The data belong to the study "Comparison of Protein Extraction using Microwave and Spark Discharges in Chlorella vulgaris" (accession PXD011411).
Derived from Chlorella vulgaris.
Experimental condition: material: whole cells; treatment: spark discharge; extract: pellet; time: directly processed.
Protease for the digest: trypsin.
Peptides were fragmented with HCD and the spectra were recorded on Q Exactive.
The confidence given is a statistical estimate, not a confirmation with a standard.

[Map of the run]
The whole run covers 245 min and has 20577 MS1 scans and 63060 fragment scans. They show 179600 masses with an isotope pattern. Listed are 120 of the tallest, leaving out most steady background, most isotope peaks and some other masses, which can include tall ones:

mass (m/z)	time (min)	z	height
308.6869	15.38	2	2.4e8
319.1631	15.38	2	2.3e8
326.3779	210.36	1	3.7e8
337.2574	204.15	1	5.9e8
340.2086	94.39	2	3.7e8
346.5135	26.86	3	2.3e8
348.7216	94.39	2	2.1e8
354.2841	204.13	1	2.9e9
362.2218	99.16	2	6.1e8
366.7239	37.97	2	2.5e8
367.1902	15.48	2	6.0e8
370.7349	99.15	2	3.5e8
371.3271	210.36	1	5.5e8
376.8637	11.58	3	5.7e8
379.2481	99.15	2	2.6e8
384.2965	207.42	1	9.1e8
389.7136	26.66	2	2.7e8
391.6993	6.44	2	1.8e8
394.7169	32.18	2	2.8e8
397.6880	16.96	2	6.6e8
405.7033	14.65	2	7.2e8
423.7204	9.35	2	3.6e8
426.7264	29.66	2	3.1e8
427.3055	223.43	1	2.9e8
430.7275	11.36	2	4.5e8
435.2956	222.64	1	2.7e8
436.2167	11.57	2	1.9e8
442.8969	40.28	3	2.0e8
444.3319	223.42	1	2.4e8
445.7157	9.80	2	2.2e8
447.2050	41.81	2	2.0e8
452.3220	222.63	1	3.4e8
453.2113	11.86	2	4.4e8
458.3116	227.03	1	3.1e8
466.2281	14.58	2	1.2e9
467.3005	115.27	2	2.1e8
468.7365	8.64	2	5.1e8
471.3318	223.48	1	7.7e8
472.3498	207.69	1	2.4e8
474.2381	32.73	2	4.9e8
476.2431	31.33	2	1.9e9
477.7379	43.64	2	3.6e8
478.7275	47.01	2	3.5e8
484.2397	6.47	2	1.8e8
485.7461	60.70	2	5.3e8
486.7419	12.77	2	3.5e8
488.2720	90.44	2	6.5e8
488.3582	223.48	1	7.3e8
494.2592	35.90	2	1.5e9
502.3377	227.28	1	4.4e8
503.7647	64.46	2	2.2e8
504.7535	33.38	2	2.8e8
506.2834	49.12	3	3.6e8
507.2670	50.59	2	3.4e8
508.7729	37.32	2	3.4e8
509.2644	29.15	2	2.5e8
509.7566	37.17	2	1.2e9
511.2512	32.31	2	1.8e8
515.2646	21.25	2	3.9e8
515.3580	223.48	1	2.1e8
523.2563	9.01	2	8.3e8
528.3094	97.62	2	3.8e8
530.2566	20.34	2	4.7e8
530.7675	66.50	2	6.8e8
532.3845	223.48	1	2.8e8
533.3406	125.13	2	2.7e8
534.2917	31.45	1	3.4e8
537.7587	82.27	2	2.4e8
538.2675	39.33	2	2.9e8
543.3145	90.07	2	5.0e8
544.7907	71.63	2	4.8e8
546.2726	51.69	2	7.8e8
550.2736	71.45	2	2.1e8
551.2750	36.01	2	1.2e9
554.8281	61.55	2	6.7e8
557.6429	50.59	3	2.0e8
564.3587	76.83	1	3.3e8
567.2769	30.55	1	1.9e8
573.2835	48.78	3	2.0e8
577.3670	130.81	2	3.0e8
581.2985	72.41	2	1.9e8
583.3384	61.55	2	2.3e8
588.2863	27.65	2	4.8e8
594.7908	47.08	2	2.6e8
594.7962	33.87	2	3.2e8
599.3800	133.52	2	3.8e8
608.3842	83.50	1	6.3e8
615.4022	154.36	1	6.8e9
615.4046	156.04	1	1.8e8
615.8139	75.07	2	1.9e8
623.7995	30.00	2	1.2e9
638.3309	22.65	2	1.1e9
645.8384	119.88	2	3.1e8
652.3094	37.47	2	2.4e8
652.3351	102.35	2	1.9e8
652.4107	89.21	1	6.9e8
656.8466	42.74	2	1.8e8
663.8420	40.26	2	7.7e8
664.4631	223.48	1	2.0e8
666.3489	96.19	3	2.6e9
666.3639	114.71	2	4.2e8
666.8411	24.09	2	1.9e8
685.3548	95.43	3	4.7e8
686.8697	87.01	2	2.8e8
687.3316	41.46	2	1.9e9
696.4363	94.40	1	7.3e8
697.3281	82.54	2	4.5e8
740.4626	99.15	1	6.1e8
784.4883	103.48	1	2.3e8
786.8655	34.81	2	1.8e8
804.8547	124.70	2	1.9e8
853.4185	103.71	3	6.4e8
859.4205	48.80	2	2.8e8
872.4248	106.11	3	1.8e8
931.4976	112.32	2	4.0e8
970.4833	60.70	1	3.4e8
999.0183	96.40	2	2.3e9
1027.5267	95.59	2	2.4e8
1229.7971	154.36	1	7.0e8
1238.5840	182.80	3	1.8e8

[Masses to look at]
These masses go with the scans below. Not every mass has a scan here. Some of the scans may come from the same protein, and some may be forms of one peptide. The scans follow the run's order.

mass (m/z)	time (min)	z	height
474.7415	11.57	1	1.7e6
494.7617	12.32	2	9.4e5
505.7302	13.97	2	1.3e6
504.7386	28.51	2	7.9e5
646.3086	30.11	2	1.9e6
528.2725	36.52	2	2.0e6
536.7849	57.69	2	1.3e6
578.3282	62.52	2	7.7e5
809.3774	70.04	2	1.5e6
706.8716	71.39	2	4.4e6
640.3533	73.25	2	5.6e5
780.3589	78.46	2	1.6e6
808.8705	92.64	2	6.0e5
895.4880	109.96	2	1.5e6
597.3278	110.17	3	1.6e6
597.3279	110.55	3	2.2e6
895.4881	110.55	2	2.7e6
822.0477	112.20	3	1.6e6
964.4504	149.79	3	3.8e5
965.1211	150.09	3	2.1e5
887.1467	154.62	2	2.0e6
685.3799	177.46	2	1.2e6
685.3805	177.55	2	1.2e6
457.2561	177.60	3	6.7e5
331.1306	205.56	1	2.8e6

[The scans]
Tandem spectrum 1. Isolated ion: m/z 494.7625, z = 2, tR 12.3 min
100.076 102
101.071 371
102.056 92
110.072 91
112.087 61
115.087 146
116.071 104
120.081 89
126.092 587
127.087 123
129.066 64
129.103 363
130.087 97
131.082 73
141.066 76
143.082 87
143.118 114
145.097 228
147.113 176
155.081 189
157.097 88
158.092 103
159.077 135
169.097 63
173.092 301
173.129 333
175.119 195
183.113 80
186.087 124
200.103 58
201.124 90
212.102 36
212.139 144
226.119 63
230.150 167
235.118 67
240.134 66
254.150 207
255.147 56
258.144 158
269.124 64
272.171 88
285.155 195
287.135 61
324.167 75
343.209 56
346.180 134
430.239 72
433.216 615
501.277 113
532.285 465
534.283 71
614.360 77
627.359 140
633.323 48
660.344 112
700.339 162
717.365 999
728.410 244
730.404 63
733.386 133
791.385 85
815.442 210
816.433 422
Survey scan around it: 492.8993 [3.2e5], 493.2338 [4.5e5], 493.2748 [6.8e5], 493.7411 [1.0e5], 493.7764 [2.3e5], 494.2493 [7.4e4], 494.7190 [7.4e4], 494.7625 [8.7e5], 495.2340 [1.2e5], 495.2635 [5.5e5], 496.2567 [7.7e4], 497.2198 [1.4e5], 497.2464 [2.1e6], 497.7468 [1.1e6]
Shortlist:
1. ATVGQVSGGGR - near certain
Annotation:
101.07,imm(Q)
112.09,imm(R-NH3)
145.10,a_2
155.08,b_2-H2O
158.09,y_1-NH3
173.09,b_2
175.12,y_1
240.13,int TVG-H2O
254.15,b_3-H2O
258.14,int TVG
285.16,int VGQ
346.18,y_4
433.22,y_5
532.29,y_6
660.34,y_7
700.34,y_8-NH3
717.37,y_8
816.43,y_9

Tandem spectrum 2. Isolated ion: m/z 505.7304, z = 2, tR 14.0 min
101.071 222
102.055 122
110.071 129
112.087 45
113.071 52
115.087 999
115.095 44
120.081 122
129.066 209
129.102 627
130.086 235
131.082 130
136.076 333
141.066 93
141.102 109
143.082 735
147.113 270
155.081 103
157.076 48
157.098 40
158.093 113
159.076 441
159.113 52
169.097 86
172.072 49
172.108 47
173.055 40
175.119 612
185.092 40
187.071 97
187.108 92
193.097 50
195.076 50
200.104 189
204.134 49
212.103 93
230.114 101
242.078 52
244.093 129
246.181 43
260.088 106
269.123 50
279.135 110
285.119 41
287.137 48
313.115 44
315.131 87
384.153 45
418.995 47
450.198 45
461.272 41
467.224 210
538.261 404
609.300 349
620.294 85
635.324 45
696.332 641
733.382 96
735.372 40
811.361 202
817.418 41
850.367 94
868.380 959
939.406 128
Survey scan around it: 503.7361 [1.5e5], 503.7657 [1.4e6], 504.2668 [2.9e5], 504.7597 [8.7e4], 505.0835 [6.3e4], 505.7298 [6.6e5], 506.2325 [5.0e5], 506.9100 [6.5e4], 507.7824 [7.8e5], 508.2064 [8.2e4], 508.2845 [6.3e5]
Shortlist:
1. AAGDSAAYER - near certain
Annotation:
101.07,int AG-CO
102.06,imm(E)
112.09,imm(R-NH3)
115.09,a_2
129.07,int AG
131.08,int SA-CO
136.08,imm(Y)
141.07,int SA-H2O
143.08,b_2
158.09,y_1-NH3
159.08,int SA
172.11,a_3
173.06,int GD
175.12,y_1
200.10,b_3
212.10,int SAA-H2O
230.11,int SAA
242.08,int GDS-H2O
244.09,int AGD
260.09,int GDS
287.14,y_2-NH3
315.13,b_4
384.15,b_5-H2O
450.20,y_3-NH3
467.22,y_3
538.26,y_4
609.30,y_5
696.33,y_6
811.36,y_7
850.37,y_8-H2O
868.38,y_8

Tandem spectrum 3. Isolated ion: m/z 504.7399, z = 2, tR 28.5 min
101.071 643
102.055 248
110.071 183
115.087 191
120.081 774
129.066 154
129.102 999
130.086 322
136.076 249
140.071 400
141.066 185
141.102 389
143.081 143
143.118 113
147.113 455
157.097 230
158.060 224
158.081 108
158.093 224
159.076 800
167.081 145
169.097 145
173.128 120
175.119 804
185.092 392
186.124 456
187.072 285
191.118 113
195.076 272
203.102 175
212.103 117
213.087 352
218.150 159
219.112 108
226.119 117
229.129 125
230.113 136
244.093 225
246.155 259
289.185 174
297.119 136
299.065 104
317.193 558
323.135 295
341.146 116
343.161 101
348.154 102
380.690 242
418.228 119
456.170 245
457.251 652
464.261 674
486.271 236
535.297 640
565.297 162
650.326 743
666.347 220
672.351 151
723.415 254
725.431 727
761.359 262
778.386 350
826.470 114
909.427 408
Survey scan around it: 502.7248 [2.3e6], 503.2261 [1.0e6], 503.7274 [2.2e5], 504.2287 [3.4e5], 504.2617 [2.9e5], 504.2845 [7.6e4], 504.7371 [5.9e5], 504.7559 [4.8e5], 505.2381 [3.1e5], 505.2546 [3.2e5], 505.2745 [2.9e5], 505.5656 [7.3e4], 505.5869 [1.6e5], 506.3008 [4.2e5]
Shortlist:
1. ETQDAFAAR - near certain
Annotation:
101.07,imm(Q)
102.06,a_1
120.08,imm(F)
158.09,y_1-NH3
175.12,y_1
203.10,a_2
213.09,b_2-H2O
229.13,y_2-NH3
246.16,y_2
317.19,y_3
341.15,b_3-H2O
380.69,y_7-H2O++
456.17,b_4-H2O
464.26,y_4
535.30,y_5
650.33,y_6
761.36,y_7-NH3
778.39,y_7

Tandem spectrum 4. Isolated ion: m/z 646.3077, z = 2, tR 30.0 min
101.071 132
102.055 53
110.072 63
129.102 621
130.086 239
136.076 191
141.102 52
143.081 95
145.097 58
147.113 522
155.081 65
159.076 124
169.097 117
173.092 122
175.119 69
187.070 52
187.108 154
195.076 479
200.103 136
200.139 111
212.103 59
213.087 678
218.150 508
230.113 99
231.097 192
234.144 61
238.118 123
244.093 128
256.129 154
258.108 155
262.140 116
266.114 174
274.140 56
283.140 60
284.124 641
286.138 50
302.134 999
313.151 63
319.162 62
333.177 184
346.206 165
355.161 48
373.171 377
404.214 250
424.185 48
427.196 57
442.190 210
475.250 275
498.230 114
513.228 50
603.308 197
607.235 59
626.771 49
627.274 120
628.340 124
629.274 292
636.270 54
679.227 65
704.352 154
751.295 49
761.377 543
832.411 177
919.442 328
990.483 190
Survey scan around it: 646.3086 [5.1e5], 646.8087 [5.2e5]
Shortlist:
1. [Acetyl]-STAASAGTGAAADAK - near certain
Annotation:
102.06,a_1
129.10,y_1-H2O
130.09,y_1-NH3
143.08,int AA
145.10,int TA-CO
147.11,y_1
155.08,int TA-H2O
159.08,int AS
173.09,int TA
187.07,int AD
200.10,int GAA
200.14,y_2-H2O
212.10,int AAS-H2O
213.09,b_2-H2O
218.15,y_2
230.11,int AAS
231.10,b_2
258.11,int AAD
274.14,a_3
284.12,b_3-H2O
302.13,b_3
333.18,y_3
355.16,b_4-H2O
373.17,b_4
404.21,y_4
442.19,b_5-H2O
475.25,y_5
513.23,b_6-H2O
603.31,y_7
704.35,y_8
761.38,y_9
832.41,y_10
919.44,y_11
990.48,y_12

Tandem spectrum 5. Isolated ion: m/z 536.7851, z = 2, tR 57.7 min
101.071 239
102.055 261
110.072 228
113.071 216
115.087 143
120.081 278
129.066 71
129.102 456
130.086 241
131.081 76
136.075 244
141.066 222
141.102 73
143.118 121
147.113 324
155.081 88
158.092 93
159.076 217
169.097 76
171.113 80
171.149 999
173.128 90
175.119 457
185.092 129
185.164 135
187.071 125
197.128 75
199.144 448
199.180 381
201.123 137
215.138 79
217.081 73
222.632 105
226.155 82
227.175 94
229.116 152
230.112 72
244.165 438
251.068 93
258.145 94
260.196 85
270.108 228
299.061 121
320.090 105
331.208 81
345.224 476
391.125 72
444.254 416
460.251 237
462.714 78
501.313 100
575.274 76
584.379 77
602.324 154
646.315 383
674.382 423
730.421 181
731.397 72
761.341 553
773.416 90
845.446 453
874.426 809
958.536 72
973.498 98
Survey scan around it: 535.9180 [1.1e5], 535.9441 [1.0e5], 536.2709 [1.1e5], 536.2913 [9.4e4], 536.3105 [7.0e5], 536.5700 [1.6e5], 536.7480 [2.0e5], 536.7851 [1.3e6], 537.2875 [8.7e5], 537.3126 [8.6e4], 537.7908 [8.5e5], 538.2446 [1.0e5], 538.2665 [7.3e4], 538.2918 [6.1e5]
Shortlist:
1. VVIDADDGIR - near certain
Annotation:
158.09,y_1-NH3
171.15,a_2
175.12,y_1
199.14,b_2
345.22,y_3
460.25,y_4
575.27,y_5
646.32,y_6
761.34,y_7
874.43,y_8
973.50,y_9

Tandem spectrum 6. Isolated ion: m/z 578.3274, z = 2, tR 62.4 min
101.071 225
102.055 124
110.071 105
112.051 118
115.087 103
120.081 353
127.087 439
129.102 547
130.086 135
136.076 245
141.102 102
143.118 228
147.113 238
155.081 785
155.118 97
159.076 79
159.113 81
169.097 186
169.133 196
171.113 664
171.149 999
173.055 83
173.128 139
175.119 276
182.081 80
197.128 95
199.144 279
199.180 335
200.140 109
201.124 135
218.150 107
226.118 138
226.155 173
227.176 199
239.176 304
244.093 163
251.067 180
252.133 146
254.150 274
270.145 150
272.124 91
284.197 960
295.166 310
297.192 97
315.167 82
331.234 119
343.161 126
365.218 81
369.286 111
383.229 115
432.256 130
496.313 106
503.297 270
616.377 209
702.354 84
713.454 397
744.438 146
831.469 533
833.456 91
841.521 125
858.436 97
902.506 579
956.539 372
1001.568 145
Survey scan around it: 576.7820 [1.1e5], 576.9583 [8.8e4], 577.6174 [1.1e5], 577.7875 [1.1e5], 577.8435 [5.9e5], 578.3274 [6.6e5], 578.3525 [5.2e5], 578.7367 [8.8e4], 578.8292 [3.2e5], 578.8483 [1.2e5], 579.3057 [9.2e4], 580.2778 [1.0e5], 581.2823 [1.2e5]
Shortlist:
1. GPVASQLAGLSR - near certain
Annotation:
101.07,imm(Q)
127.09,a_2
155.08,b_2
175.12,y_1
226.16,a_3
254.15,b_3
432.26,y_4
503.30,y_5
616.38,y_6
744.44,y_7
831.47,y_8
902.51,y_9
1001.57,y_10

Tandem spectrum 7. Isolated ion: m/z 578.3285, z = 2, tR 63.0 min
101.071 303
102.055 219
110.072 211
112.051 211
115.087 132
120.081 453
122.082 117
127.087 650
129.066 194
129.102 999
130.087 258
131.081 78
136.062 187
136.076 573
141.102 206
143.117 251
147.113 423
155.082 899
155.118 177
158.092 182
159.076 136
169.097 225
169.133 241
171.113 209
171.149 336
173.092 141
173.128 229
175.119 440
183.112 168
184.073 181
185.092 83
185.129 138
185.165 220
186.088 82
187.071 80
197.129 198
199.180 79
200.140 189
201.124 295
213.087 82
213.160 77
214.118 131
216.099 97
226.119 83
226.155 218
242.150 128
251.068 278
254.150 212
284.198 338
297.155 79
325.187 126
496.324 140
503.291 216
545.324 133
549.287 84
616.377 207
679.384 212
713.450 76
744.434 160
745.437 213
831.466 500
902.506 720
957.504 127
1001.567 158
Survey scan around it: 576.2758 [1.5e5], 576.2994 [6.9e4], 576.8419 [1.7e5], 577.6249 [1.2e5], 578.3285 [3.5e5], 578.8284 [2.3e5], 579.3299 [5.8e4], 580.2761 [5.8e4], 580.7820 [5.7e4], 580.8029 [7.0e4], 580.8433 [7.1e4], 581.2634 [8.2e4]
The same precursor as scan 6. Shared peaks include scan 6's b_3, y_1, y_5, y_6, y_7, y_8, y_9 and y_10.
Shortlist:
1. GPVASQLAGLSR - near certain
Annotation:
101.07,imm(Q)
127.09,a_2
155.08,b_2
158.09,y_1-NH3
175.12,y_1
226.16,a_3
242.15,int LAG
254.15,b_3
325.19,b_4
503.29,y_5
616.38,y_6
744.43,y_7
831.47,y_8
902.51,y_9
1001.57,y_10

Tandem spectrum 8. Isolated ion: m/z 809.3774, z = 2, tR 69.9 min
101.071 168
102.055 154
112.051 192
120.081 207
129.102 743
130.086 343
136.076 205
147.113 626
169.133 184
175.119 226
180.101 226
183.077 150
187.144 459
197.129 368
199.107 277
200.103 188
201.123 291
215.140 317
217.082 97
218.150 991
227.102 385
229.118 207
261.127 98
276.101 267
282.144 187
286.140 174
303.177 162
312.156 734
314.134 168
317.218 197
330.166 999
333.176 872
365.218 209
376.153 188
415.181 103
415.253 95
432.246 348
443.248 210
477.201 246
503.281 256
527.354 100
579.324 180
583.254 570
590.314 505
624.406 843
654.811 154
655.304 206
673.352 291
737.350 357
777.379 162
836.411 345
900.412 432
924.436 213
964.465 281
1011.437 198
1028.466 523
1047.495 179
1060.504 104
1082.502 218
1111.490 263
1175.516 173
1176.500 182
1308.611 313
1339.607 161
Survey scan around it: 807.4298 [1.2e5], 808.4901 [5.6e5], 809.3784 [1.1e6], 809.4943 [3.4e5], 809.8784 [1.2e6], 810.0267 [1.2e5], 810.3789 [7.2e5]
Shortlist:
1. LTDLM[Oxidation]QYM[Oxidation]SAVDAK - near certain
Annotation:
101.07,imm(Q)
129.10,y_1-H2O
130.09,y_1-NH3
136.08,imm(Y)
147.11,y_1
187.14,a_2
197.13,b_2-H2O
201.12,y_2-NH3
215.14,b_2
217.08,int TD
218.15,y_2
229.12,int DL
261.13,int LM[Oxidation]
276.10,int M[Oxidation]Q
286.14,int AVD
312.16,b_3-H2O
330.17,b_3
333.18,y_3
376.15,int DLM[Oxidation]
415.25,a_4
432.25,y_4
443.25,b_4
477.20,int TDLM[Oxidation]
503.28,y_5
590.31,y_6
673.35,y_7-CH4SO
737.35,y_7
777.38,precursor-CH4SO++
836.41,y_8-CH4SO
900.41,y_8
1011.44,y_9-NH3
1028.47,y_9
1175.52,y_10

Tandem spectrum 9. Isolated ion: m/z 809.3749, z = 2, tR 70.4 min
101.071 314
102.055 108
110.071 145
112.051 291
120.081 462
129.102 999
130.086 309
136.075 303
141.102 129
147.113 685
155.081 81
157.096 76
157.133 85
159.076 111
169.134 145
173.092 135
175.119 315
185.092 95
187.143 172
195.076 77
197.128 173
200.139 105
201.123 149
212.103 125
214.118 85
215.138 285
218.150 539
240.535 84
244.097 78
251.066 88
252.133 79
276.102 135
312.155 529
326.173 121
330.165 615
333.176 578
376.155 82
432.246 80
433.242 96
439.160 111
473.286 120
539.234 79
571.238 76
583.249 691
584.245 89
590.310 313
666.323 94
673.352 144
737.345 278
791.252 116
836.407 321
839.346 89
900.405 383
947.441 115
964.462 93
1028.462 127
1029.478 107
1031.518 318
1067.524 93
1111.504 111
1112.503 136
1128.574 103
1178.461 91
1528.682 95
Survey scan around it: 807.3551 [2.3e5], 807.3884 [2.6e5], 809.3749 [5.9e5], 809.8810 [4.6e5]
Same precursor as scan 8. Recurring here: scan 8's b_3, y_1, y_2, y_3, y_4, y_6, y_7 and y_8.
Shortlist:
1. LTDLM[Oxidation]QYM[Oxidation]SAVDAK - near certain
Annotation:
101.07,imm(Q)
129.10,y_1-H2O
130.09,y_1-NH3
136.08,imm(Y)
147.11,y_1
159.08,int SA
187.14,a_2
197.13,b_2-H2O
200.14,y_2-H2O
201.12,y_2-NH3
215.14,b_2
218.15,y_2
276.10,int M[Oxidation]Q
312.16,b_3-H2O
330.17,b_3
333.18,y_3
376.16,int DLM[Oxidation]
432.25,y_4
439.16,int M[Oxidation]QY
590.31,y_6
673.35,y_7-CH4SO
737.35,y_7
836.41,y_8-CH4SO
900.41,y_8
1028.46,b_8
1111.50,y_10-CH4SO
1112.50,y_10-CH4SO isotope

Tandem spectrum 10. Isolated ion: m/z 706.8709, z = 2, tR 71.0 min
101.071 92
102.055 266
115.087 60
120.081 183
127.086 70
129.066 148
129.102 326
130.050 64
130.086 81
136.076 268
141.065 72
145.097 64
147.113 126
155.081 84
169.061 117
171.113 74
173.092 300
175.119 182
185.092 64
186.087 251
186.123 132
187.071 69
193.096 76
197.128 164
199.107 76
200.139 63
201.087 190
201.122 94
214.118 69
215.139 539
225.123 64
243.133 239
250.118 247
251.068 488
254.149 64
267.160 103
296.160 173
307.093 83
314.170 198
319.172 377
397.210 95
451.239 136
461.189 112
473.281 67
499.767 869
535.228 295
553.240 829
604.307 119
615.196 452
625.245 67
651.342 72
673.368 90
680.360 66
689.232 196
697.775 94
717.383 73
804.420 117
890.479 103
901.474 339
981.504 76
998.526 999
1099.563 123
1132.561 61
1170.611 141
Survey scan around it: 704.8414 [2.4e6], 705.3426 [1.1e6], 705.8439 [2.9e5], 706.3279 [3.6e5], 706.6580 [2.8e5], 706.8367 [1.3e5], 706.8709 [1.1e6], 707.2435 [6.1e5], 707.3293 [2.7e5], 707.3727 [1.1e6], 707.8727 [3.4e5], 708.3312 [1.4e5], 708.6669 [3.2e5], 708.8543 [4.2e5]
Shortlist:
1. EIATPPSIAVDGSR - near certain
Annotation:
102.06,a_1
145.10,int AT-CO
155.08,int AT-H2O
171.11,int AV
173.09,int AT
175.12,y_1
185.09,int PS
199.11,int TP
201.12,int SI
215.14,a_2
225.12,b_2-H2O
243.13,b_2
296.16,b_3-H2O
314.17,b_3
319.17,y_3
397.21,b_4-H2O
451.24,y_9++
499.77,y_10++
604.31,y_6
717.38,y_7
804.42,y_8
901.47,y_9
981.50,y_10-NH3
998.53,y_10
1170.61,y_12

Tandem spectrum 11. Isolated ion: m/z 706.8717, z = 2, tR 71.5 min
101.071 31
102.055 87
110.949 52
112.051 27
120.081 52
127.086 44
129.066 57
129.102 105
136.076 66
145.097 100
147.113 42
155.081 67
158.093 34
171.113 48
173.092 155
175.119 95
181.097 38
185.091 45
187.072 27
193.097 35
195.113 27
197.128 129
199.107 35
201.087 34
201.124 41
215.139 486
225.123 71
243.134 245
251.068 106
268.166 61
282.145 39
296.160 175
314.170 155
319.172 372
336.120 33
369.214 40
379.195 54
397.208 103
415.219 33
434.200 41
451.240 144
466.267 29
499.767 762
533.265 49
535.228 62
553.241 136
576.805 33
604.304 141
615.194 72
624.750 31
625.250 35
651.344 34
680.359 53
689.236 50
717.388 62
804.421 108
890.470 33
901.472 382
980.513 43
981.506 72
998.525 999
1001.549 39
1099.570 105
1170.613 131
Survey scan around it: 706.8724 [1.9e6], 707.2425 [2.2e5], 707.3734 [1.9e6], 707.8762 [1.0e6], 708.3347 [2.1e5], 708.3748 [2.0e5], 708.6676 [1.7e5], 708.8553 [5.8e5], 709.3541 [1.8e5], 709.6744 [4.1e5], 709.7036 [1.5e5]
Same precursor as scan 10. Shared peaks include that scan's y_6, y_7, y_8, y_9, y_9++, y_10, y_10++ and y_12.
Shortlist:
1. EIATPPSIAVDGSR - near certain
Annotation:
102.06,a_1
145.10,int AT-CO
155.08,int AT-H2O
158.09,y_1-NH3
171.11,int AV
173.09,int AT
175.12,y_1
181.10,int TP-H2O
185.09,int PS
195.11,int PP
199.11,int TP
201.12,int SI
215.14,a_2
225.12,b_2-H2O
243.13,b_2
282.15,int PPS
296.16,b_3-H2O
314.17,b_3
319.17,y_3
369.21,int PSIA
397.21,b_4-H2O
415.22,b_4
434.20,y_4
451.24,y_9++
466.27,int PPSIA
499.77,y_10++
533.27,y_5
576.81,y_12-H2O++
604.30,y_6
717.39,y_7
804.42,y_8
901.47,y_9
980.51,y_10-H2O
981.51,y_10-NH3
998.53,y_10
1099.57,y_11
1170.61,y_12

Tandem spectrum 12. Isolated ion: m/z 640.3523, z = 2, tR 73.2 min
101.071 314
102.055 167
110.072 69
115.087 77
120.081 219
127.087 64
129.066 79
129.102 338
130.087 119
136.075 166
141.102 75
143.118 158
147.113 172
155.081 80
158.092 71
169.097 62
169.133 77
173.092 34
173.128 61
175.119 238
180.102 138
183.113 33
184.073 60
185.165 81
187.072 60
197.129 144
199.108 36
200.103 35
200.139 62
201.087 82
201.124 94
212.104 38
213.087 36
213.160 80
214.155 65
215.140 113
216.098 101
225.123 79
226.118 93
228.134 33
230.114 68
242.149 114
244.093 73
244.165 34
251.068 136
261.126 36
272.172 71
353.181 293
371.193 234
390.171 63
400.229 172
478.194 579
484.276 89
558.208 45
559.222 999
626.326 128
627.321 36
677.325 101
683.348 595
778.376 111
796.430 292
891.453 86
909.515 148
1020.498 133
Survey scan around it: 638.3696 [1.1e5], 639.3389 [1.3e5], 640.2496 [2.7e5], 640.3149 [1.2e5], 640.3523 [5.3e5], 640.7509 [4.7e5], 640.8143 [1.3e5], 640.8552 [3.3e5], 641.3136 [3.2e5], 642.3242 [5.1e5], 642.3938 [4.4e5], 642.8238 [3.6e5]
Shortlist:
1. ELQLIGPEPQR - near certain
Annotation:
101.07,imm(Q)
102.06,a_1
158.09,y_1-NH3
175.12,y_1
215.14,a_2
225.12,b_2-H2O
353.18,b_3-H2O
371.19,b_3
400.23,y_3
484.28,b_4
626.33,y_5
683.35,y_6
796.43,y_7
909.52,y_8

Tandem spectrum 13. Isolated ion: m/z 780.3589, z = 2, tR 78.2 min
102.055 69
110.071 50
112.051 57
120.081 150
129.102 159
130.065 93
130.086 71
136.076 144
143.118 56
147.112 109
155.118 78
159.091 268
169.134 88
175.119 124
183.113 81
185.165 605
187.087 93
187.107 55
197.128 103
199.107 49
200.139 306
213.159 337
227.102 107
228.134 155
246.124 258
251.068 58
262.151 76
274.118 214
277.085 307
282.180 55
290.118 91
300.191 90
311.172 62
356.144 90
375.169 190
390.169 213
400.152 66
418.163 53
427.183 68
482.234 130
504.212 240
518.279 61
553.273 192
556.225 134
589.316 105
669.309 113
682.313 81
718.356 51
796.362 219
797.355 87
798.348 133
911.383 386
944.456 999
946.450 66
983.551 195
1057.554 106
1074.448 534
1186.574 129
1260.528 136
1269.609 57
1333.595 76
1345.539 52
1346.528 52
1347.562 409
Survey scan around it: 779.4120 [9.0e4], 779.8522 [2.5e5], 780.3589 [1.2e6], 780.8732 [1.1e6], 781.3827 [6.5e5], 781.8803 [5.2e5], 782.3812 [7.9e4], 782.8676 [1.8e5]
Shortlist:
1. LVSWYDNEAGYSR - near certain
Annotation:
102.06,imm(E)
136.08,imm(Y)
159.09,imm(W)
175.12,y_1
185.17,a_2
213.16,b_2
262.15,y_2
282.18,b_3-H2O
300.19,b_3
390.17,y_7-NH3++
482.23,y_4
553.27,y_5
682.31,y_6
796.36,y_7
911.38,y_8
1074.45,y_9
1260.53,y_10
1347.56,y_11
Likely co-fragmented peptide: NLM[Oxidation]EIPEEAELEK, 2+, precursor 780.88. Ions: y_1 147.11, b_2 228.13, b_3 375.17, b_4 504.21, y_4 518.28, y_5 589.32, y_6 718.36, y_8 944.46

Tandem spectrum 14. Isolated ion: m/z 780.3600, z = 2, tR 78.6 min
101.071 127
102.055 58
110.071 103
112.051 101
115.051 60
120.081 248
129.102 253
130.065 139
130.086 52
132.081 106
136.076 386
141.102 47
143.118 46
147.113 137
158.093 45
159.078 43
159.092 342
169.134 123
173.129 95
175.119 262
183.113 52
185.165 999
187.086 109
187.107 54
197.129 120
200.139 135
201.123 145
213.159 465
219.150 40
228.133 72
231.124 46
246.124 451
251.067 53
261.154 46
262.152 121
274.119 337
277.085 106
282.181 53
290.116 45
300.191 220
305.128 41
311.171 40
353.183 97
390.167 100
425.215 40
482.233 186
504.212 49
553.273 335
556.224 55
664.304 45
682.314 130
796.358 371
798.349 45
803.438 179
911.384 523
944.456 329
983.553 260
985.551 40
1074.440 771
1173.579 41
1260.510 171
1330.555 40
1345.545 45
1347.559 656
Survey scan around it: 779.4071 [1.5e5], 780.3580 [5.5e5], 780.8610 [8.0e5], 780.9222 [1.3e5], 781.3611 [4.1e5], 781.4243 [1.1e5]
Same precursor as scan 13 and at about the same time. Shared peaks include scan 13's y_4, y_5, y_6, y_7, y_8, y_9, y_10 and y_11.
Shortlist:
1. LVSWYDNEAGYSR - near certain
Annotation:
102.06,imm(E)
136.08,imm(Y)
158.09,y_1-NH3
159.09,imm(W)
175.12,y_1
185.17,a_2
187.11,int VS
213.16,b_2
246.12,int SW-CO
262.15,y_2
274.12,int SW
282.18,b_3-H2O
300.19,b_3
390.17,y_7-NH3++
425.22,y_3
482.23,y_4
553.27,y_5
664.30,y_6-H2O
682.31,y_6
796.36,y_7
911.38,y_8
1074.44,y_9
1260.51,y_10
1347.56,y_11

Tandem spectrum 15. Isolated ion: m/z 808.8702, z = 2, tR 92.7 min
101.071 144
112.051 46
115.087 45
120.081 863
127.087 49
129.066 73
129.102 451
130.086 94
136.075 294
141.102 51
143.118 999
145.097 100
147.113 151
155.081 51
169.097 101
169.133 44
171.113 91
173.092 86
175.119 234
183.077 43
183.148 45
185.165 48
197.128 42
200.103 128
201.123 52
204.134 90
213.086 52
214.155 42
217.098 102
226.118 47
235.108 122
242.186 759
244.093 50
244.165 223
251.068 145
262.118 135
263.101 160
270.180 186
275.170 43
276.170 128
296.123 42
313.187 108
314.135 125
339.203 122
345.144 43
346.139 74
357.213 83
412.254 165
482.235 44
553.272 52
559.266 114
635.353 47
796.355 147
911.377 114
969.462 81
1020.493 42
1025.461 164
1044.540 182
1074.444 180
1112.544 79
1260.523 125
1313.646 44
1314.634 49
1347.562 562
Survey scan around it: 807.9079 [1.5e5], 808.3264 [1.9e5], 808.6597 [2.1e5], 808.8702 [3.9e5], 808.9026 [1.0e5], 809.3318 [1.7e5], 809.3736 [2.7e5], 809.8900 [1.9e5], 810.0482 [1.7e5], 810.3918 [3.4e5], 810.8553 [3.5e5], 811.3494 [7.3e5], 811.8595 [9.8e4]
Compared with scan 14, this peptide measures about 57.02 Da heavier. Shared peaks include that scan's y_1, y_4, y_5, y_7, y_8, y_9, y_10 and y_11. Shifted by that mass: scan 14's b_2 to 270.18, b_3 to 357.21.
Shortlist:
1. [Carbamidomethyl]-LVSWYDNEAGYSR - likely
Annotation:
101.07,int AG-CO
129.07,int AG
136.08,imm(Y)
143.12,a_1
171.11,b_1
175.12,y_1
242.19,a_2
244.09,int NE
270.18,b_2
339.20,b_3-H2O
357.21,b_3
482.24,y_4
553.27,y_5
796.36,y_7
911.38,y_8
1074.44,y_9
1260.52,y_10
1347.56,y_11

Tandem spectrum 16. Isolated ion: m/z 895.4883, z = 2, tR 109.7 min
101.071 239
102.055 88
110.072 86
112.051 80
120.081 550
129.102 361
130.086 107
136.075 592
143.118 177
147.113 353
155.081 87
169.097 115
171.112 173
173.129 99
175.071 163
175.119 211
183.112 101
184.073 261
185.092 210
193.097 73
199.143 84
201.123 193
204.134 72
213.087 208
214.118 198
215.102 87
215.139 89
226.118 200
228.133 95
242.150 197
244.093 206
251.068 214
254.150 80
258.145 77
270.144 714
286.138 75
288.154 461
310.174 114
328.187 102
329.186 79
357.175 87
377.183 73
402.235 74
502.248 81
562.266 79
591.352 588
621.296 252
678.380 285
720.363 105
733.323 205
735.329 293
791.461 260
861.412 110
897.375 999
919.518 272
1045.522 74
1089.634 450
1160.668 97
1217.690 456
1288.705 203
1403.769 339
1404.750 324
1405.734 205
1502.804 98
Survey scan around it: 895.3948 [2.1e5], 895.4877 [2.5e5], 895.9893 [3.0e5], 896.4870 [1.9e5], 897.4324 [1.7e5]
Shortlist:
1. SSIVDAGAGIQLSPTFVK - near certain
Annotation:
101.07,imm(Q)
120.08,imm(F)
129.10,y_1-H2O
130.09,y_1-NH3
143.12,int GI-CO
147.11,y_1
171.11,int GI
173.13,int SI-CO
175.07,b_2
183.11,int SI-H2O
185.09,int SP
201.12,int SI
215.10,int VD
242.15,int IQ
244.09,int DAG
270.14,b_3-H2O
286.14,int VDA
288.15,b_3
328.19,int IVD
502.25,b_5
591.35,y_5
678.38,y_6
791.46,y_7
919.52,y_8
1089.63,y_10
1160.67,y_11
1217.69,y_12
1288.71,y_13
1403.77,y_14
1502.80,y_15

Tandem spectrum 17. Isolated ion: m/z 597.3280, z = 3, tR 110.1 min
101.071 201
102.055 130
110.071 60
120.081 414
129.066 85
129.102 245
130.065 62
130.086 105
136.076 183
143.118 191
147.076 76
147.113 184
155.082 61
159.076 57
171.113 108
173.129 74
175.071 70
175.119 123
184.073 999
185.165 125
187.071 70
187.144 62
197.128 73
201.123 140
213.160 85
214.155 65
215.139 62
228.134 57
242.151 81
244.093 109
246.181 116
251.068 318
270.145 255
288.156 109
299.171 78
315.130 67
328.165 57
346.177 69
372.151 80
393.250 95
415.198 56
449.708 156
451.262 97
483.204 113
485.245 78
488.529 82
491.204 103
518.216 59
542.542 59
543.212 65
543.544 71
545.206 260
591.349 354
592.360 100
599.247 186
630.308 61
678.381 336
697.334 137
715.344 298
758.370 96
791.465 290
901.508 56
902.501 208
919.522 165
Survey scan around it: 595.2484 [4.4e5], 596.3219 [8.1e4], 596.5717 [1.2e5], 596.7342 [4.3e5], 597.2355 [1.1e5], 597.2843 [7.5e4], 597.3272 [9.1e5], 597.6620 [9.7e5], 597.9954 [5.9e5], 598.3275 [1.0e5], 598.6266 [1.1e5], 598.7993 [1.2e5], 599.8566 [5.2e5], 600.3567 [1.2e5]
Same neutral mass as scan 16, at another charge and at about the same time. Recurring here: that scan's b_2, b_3, y_1, y_5, y_6, y_7 and y_8.
Shortlist:
1. SSIVDAGAGIQLSPTFVK - near certain
Annotation:
101.07,imm(Q)
120.08,imm(F)
129.10,y_1-H2O
130.09,y_1-NH3
147.08,a_2
147.11,y_1
175.07,b_2
197.13,y_3++
242.15,int AGI
244.09,int DAG
246.18,y_2
270.15,b_3-H2O
288.16,b_3
299.17,int GIQ
315.13,int DAGA
328.17,int PTF-H2O
346.18,int PTF
393.25,y_3
451.26,y_8-H2O++
591.35,y_5
630.31,b_7
678.38,y_6
758.37,b_9
791.47,y_7
901.51,y_8-H2O
902.50,y_8-NH3
919.52,y_8

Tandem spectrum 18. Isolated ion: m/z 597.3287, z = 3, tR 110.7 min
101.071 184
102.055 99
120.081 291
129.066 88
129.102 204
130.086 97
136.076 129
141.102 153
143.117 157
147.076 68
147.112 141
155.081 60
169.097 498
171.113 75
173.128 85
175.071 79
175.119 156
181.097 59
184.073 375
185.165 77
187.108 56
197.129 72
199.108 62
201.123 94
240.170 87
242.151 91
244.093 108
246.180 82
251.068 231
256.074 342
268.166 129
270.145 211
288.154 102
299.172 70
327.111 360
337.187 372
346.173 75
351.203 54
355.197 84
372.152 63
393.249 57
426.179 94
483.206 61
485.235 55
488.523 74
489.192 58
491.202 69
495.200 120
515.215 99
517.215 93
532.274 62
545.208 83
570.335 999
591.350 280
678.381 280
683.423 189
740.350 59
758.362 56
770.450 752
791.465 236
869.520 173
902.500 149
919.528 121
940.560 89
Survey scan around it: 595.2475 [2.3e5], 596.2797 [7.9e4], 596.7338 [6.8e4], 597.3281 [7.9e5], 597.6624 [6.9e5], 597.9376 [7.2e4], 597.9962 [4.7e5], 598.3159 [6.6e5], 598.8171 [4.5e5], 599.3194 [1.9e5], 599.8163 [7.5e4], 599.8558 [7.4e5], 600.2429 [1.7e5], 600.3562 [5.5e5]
Same precursor as scan 17. Recurring here: that scan's y_1, y_2, y_3, y_3++, y_5, y_6, y_7 and y_8.
Shortlist:
1. SSIVDAGAGIQLSPTFVK - near certain
Annotation:
101.07,imm(Q)
120.08,imm(F)
129.10,y_1-H2O
130.09,y_1-NH3
147.08,a_2
147.11,y_1
175.07,b_2
197.13,y_3++
242.15,int AGI
244.09,int DAG
246.18,y_2
270.15,b_3-H2O
288.15,b_3
299.17,int GIQ
346.17,int PTF
393.25,y_3
591.35,y_5
678.38,y_6
740.35,b_9-H2O
758.36,b_9
791.47,y_7
902.50,y_8-NH3
919.53,y_8

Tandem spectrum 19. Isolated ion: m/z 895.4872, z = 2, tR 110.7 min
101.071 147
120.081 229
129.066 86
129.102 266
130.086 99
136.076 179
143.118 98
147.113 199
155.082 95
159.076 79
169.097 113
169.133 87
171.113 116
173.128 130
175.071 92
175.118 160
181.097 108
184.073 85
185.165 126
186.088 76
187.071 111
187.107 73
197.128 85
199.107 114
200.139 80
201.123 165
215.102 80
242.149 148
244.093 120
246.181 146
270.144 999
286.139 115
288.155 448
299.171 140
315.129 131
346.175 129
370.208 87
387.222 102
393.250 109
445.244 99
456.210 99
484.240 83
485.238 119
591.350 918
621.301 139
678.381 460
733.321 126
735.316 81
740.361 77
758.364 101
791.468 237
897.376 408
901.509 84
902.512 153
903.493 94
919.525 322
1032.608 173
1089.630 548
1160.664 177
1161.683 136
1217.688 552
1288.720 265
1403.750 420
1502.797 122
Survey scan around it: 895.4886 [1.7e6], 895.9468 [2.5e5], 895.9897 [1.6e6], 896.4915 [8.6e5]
The same precursor as scan 16. The peaks in common include that scan's y_6, y_7, y_8, y_10, y_11, y_12, y_13 and y_14.
Shortlist:
1. SSIVDAGAGIQLSPTFVK - near certain
Annotation:
101.07,imm(Q)
120.08,imm(F)
129.07,int AG
129.10,y_1-H2O
130.09,y_1-NH3
143.12,int GI-CO
147.11,y_1
159.08,int DA-CO
171.11,int GI
173.13,int SI-CO
175.07,b_2
181.10,int PT-H2O
186.09,int GAG
187.07,int DA
187.11,int VD-CO
199.11,int PT
201.12,int SI
215.10,int VD
242.15,int IQ
244.09,int DAG
246.18,y_2
270.14,b_3-H2O
286.14,int VDA
288.16,b_3
299.17,int GIQ
315.13,int DAGA
346.18,int PTF
370.21,int AGIQ
387.22,b_4
393.25,y_3
445.24,int PTFV
484.24,b_5-H2O
591.35,y_5
678.38,y_6
740.36,b_9-H2O
758.36,b_9
791.47,y_7
901.51,y_8-H2O
919.53,y_8
1032.61,y_9
1089.63,y_10
1160.66,y_11
1217.69,y_12
1288.72,y_13
1403.75,y_14

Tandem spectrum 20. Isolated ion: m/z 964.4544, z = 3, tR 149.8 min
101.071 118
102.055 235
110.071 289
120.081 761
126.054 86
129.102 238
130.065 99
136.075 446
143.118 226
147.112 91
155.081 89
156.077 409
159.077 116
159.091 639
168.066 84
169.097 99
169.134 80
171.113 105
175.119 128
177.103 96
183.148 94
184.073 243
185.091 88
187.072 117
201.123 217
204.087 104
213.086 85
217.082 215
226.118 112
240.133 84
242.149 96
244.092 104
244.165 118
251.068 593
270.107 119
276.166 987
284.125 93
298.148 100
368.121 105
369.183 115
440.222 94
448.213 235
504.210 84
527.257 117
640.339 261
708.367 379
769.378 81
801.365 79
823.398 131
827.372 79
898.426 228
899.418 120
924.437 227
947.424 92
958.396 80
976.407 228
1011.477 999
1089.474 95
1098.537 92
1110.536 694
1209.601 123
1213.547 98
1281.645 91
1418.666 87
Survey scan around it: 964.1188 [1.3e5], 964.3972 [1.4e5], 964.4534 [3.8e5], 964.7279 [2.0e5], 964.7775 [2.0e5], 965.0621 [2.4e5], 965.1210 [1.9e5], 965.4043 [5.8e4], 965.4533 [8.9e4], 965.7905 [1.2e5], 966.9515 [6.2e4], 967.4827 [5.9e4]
Shortlist:
1. ASENEM[Oxidation]QGILGFTTDAVVSTDFIGDTR isolated at M+1 - very likely
Annotation:
101.07,imm(Q)
102.06,imm(E)
120.08,imm(F)
143.12,int GI-CO
159.08,b_2
171.11,int GI
175.12,y_1
187.07,int DA
217.08,int SE
244.09,int EN
270.11,b_3-H2O
276.17,y_2
448.21,y_4
708.37,y_6
823.40,y_7
924.44,y_8
958.40,b_9-H2O
976.41,b_9
1011.48,y_9
1089.47,b_10
1098.54,y_21-NH3++
1110.54,y_10
1209.60,y_11

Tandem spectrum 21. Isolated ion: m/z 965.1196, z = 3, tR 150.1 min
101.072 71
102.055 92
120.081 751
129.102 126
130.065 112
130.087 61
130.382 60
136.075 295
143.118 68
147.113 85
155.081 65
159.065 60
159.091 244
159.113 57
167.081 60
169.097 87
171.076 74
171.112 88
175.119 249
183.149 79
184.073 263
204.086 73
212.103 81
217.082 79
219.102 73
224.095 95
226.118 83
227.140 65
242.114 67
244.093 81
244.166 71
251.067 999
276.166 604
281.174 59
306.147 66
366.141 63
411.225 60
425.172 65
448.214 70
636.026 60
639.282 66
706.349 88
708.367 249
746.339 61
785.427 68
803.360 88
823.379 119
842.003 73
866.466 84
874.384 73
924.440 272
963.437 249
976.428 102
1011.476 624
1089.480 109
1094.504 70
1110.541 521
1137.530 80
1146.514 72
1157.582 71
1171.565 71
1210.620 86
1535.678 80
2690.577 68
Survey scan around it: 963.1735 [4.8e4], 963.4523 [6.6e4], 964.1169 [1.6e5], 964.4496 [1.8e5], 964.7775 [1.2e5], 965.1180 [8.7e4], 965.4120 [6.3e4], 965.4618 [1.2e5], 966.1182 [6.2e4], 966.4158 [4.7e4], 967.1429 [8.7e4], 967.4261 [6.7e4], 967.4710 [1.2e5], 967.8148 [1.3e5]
Shortlist:
1. ASENEM[Oxidation]QGILGFTTDAVVSTDFIGDTR isolated at M+3 - very likely
Annotation:
101.07,imm(Q)
102.06,imm(E)
120.08,imm(F)
175.12,y_1
276.17,y_2
448.21,y_4
708.37,y_6
924.44,y_8
1011.48,y_9
1089.48,b_10
1110.54,y_10
1146.51,b_11
1171.57,y_22-H2O++

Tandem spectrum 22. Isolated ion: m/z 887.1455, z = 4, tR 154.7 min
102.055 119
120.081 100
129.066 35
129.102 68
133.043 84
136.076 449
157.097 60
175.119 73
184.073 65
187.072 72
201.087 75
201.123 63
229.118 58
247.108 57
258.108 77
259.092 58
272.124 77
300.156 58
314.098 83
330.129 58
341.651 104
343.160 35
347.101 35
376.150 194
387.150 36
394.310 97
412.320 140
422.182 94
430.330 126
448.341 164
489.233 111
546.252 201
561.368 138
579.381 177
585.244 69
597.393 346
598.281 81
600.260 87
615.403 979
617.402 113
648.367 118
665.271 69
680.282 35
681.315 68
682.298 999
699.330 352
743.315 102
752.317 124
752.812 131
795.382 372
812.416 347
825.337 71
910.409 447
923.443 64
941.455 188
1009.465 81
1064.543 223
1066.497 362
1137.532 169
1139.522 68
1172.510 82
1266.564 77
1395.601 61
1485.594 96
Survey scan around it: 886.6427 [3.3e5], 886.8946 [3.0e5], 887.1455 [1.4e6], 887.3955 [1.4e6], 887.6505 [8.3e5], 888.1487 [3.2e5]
Shortlist: unknown

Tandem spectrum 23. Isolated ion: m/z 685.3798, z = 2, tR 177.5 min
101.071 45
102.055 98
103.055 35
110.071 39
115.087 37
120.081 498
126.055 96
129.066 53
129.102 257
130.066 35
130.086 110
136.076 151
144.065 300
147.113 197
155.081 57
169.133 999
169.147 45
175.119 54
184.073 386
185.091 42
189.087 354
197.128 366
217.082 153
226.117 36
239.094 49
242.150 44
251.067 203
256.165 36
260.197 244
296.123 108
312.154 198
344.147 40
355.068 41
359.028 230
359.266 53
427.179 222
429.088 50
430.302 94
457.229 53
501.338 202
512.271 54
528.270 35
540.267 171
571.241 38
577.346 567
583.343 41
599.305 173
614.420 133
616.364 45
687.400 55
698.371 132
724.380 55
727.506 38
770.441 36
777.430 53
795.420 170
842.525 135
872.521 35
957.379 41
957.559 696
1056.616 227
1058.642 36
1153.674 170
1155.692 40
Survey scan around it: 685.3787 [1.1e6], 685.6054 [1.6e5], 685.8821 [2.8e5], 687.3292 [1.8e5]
Shortlist:
1. DTPVDDLIAAVLK - near certain
Annotation:
129.10,y_1-H2O
130.09,y_1-NH3
147.11,y_1
189.09,a_2
217.08,b_2
242.15,int AAV
256.17,int IAA
260.20,y_2
296.12,b_3-H2O
312.15,int PVD
344.15,int DDL
359.27,y_3
427.18,int PVDD
430.30,y_4
457.23,int DDLI
501.34,y_5
540.27,int PVDDL
577.35,y_11++
614.42,y_6
727.51,y_7
842.53,y_8
957.56,y_9
1056.62,y_10
1153.67,y_11

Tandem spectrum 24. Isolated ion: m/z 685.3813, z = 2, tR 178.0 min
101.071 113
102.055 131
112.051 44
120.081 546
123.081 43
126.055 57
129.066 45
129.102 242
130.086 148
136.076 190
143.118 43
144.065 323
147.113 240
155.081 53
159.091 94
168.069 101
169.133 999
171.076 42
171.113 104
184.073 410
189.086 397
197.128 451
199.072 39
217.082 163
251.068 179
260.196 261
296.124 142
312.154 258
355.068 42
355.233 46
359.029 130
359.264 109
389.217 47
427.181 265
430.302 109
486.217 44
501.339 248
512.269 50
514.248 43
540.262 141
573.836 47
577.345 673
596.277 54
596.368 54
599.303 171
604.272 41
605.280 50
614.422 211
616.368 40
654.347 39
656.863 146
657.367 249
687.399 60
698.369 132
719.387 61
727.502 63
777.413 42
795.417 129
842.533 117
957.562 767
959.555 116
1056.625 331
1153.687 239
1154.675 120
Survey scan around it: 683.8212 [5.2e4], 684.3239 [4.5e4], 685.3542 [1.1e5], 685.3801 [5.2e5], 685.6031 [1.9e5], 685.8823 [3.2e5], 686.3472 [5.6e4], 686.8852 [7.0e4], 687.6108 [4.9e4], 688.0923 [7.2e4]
The same precursor as scan 23. Recurring here: scan 23's y_5, y_6, y_7, y_8, y_9, y_10, y_11 and y_11++.
Shortlist:
1. DTPVDDLIAAVLK - near certain
Annotation:
129.10,y_1-H2O
130.09,y_1-NH3
147.11,y_1
189.09,a_2
199.07,b_2-H2O
217.08,b_2
260.20,y_2
296.12,b_3-H2O
312.15,int PVD
355.23,int IAAV
359.26,y_3
427.18,int PVDD
430.30,y_4
501.34,y_5
540.26,int PVDDL
577.35,y_11++
614.42,y_6
727.50,y_7
842.53,y_8
957.56,y_9
1056.63,y_10
1153.69,y_11

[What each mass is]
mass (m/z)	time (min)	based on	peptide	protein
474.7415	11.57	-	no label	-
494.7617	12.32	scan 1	ATVGQVSGGGR	60S ribosomal protein L8 (A0A9D4YTX6)
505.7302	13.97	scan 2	AAGDSAAYER	acetyl-CoA C-acyltransferase (A0A9D4TVT6)
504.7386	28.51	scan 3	ETQDAFAAR	acetyl-CoA C-acyltransferase (A0A9D4TVT6)
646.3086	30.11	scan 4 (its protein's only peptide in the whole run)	[Acetyl]-STAASAGTGAAADAK	GST C-terminal domain-containing protein (A0A9D4Z2F1) (rests on one peptide)
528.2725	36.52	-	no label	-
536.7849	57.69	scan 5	VVIDADDGIR	acetyl-CoA C-acyltransferase (A0A9D4TVT6)
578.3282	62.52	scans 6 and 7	GPVASQLAGLSR	acetyl-CoA C-acyltransferase (A0A9D4TVT6)
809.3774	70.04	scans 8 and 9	LTDLM[Oxidation]QYM[Oxidation]SAVDAK	Glyceraldehyde-3-phosphate dehydrogenase (A0A9D4TSS6)
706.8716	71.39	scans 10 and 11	EIATPPSIAVDGSR	Glyceraldehyde-3-phosphate dehydrogenase (A0A9D4TSS6)
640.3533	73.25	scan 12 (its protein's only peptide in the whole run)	ELQLIGPEPQR	GST N-terminal domain-containing protein (A0A9D4U026) (rests on one peptide)
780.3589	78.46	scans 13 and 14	LVSWYDNEAGYSR	Glyceraldehyde-3-phosphate dehydrogenase (A0A9D4TSS6)
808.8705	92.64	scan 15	[Carbamidomethyl]-LVSWYDNEAGYSR (uncertain)	Glyceraldehyde-3-phosphate dehydrogenase (A0A9D4TSS6), if the peptide is right
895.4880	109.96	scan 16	SSIVDAGAGIQLSPTFVK	Glyceraldehyde-3-phosphate dehydrogenase (A0A9D4TSS6)
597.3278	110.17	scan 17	SSIVDAGAGIQLSPTFVK	Glyceraldehyde-3-phosphate dehydrogenase (A0A9D4TSS6)
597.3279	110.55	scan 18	SSIVDAGAGIQLSPTFVK	Glyceraldehyde-3-phosphate dehydrogenase (A0A9D4TSS6)
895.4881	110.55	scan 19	SSIVDAGAGIQLSPTFVK	Glyceraldehyde-3-phosphate dehydrogenase (A0A9D4TSS6)
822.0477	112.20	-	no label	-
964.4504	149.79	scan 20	ASENEM[Oxidation]QGILGFTTDAVVSTDFIGDTR isolated at M+1	Glyceraldehyde-3-phosphate dehydrogenase (A0A9D4TSS6)
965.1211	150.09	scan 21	ASENEM[Oxidation]QGILGFTTDAVVSTDFIGDTR isolated at M+3	Glyceraldehyde-3-phosphate dehydrogenase (A0A9D4TSS6)
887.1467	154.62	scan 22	no label	-
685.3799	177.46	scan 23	DTPVDDLIAAVLK	acetyl-CoA C-acyltransferase (A0A9D4TVT6)
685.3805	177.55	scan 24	DTPVDDLIAAVLK	acetyl-CoA C-acyltransferase (A0A9D4TVT6)
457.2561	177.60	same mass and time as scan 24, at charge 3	DTPVDDLIAAVLK	acetyl-CoA C-acyltransferase (A0A9D4TVT6)
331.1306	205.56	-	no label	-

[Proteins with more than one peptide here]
- Scans 2, 3, 5, 6, 7, 23 and 24: 5 peptides of acetyl-CoA C-acyltransferase (D9Q98_002206, A0A9D4TVT6). These scans cover residues 34-43, 71-83, 211-219, 255-264 and 447-458 of its 463 residues.
- Scans 8, 9, 10, 11, 13, 14, 16, 17, 18, 19, 20 and 21: 5 peptides of Glyceraldehyde-3-phosphate dehydrogenase (D9Q98_003524, A0A9D4TSS6). These scans cover residues 42-55, 319-376 and 378-391 of its 392 residues. Scan 15 may belong here too.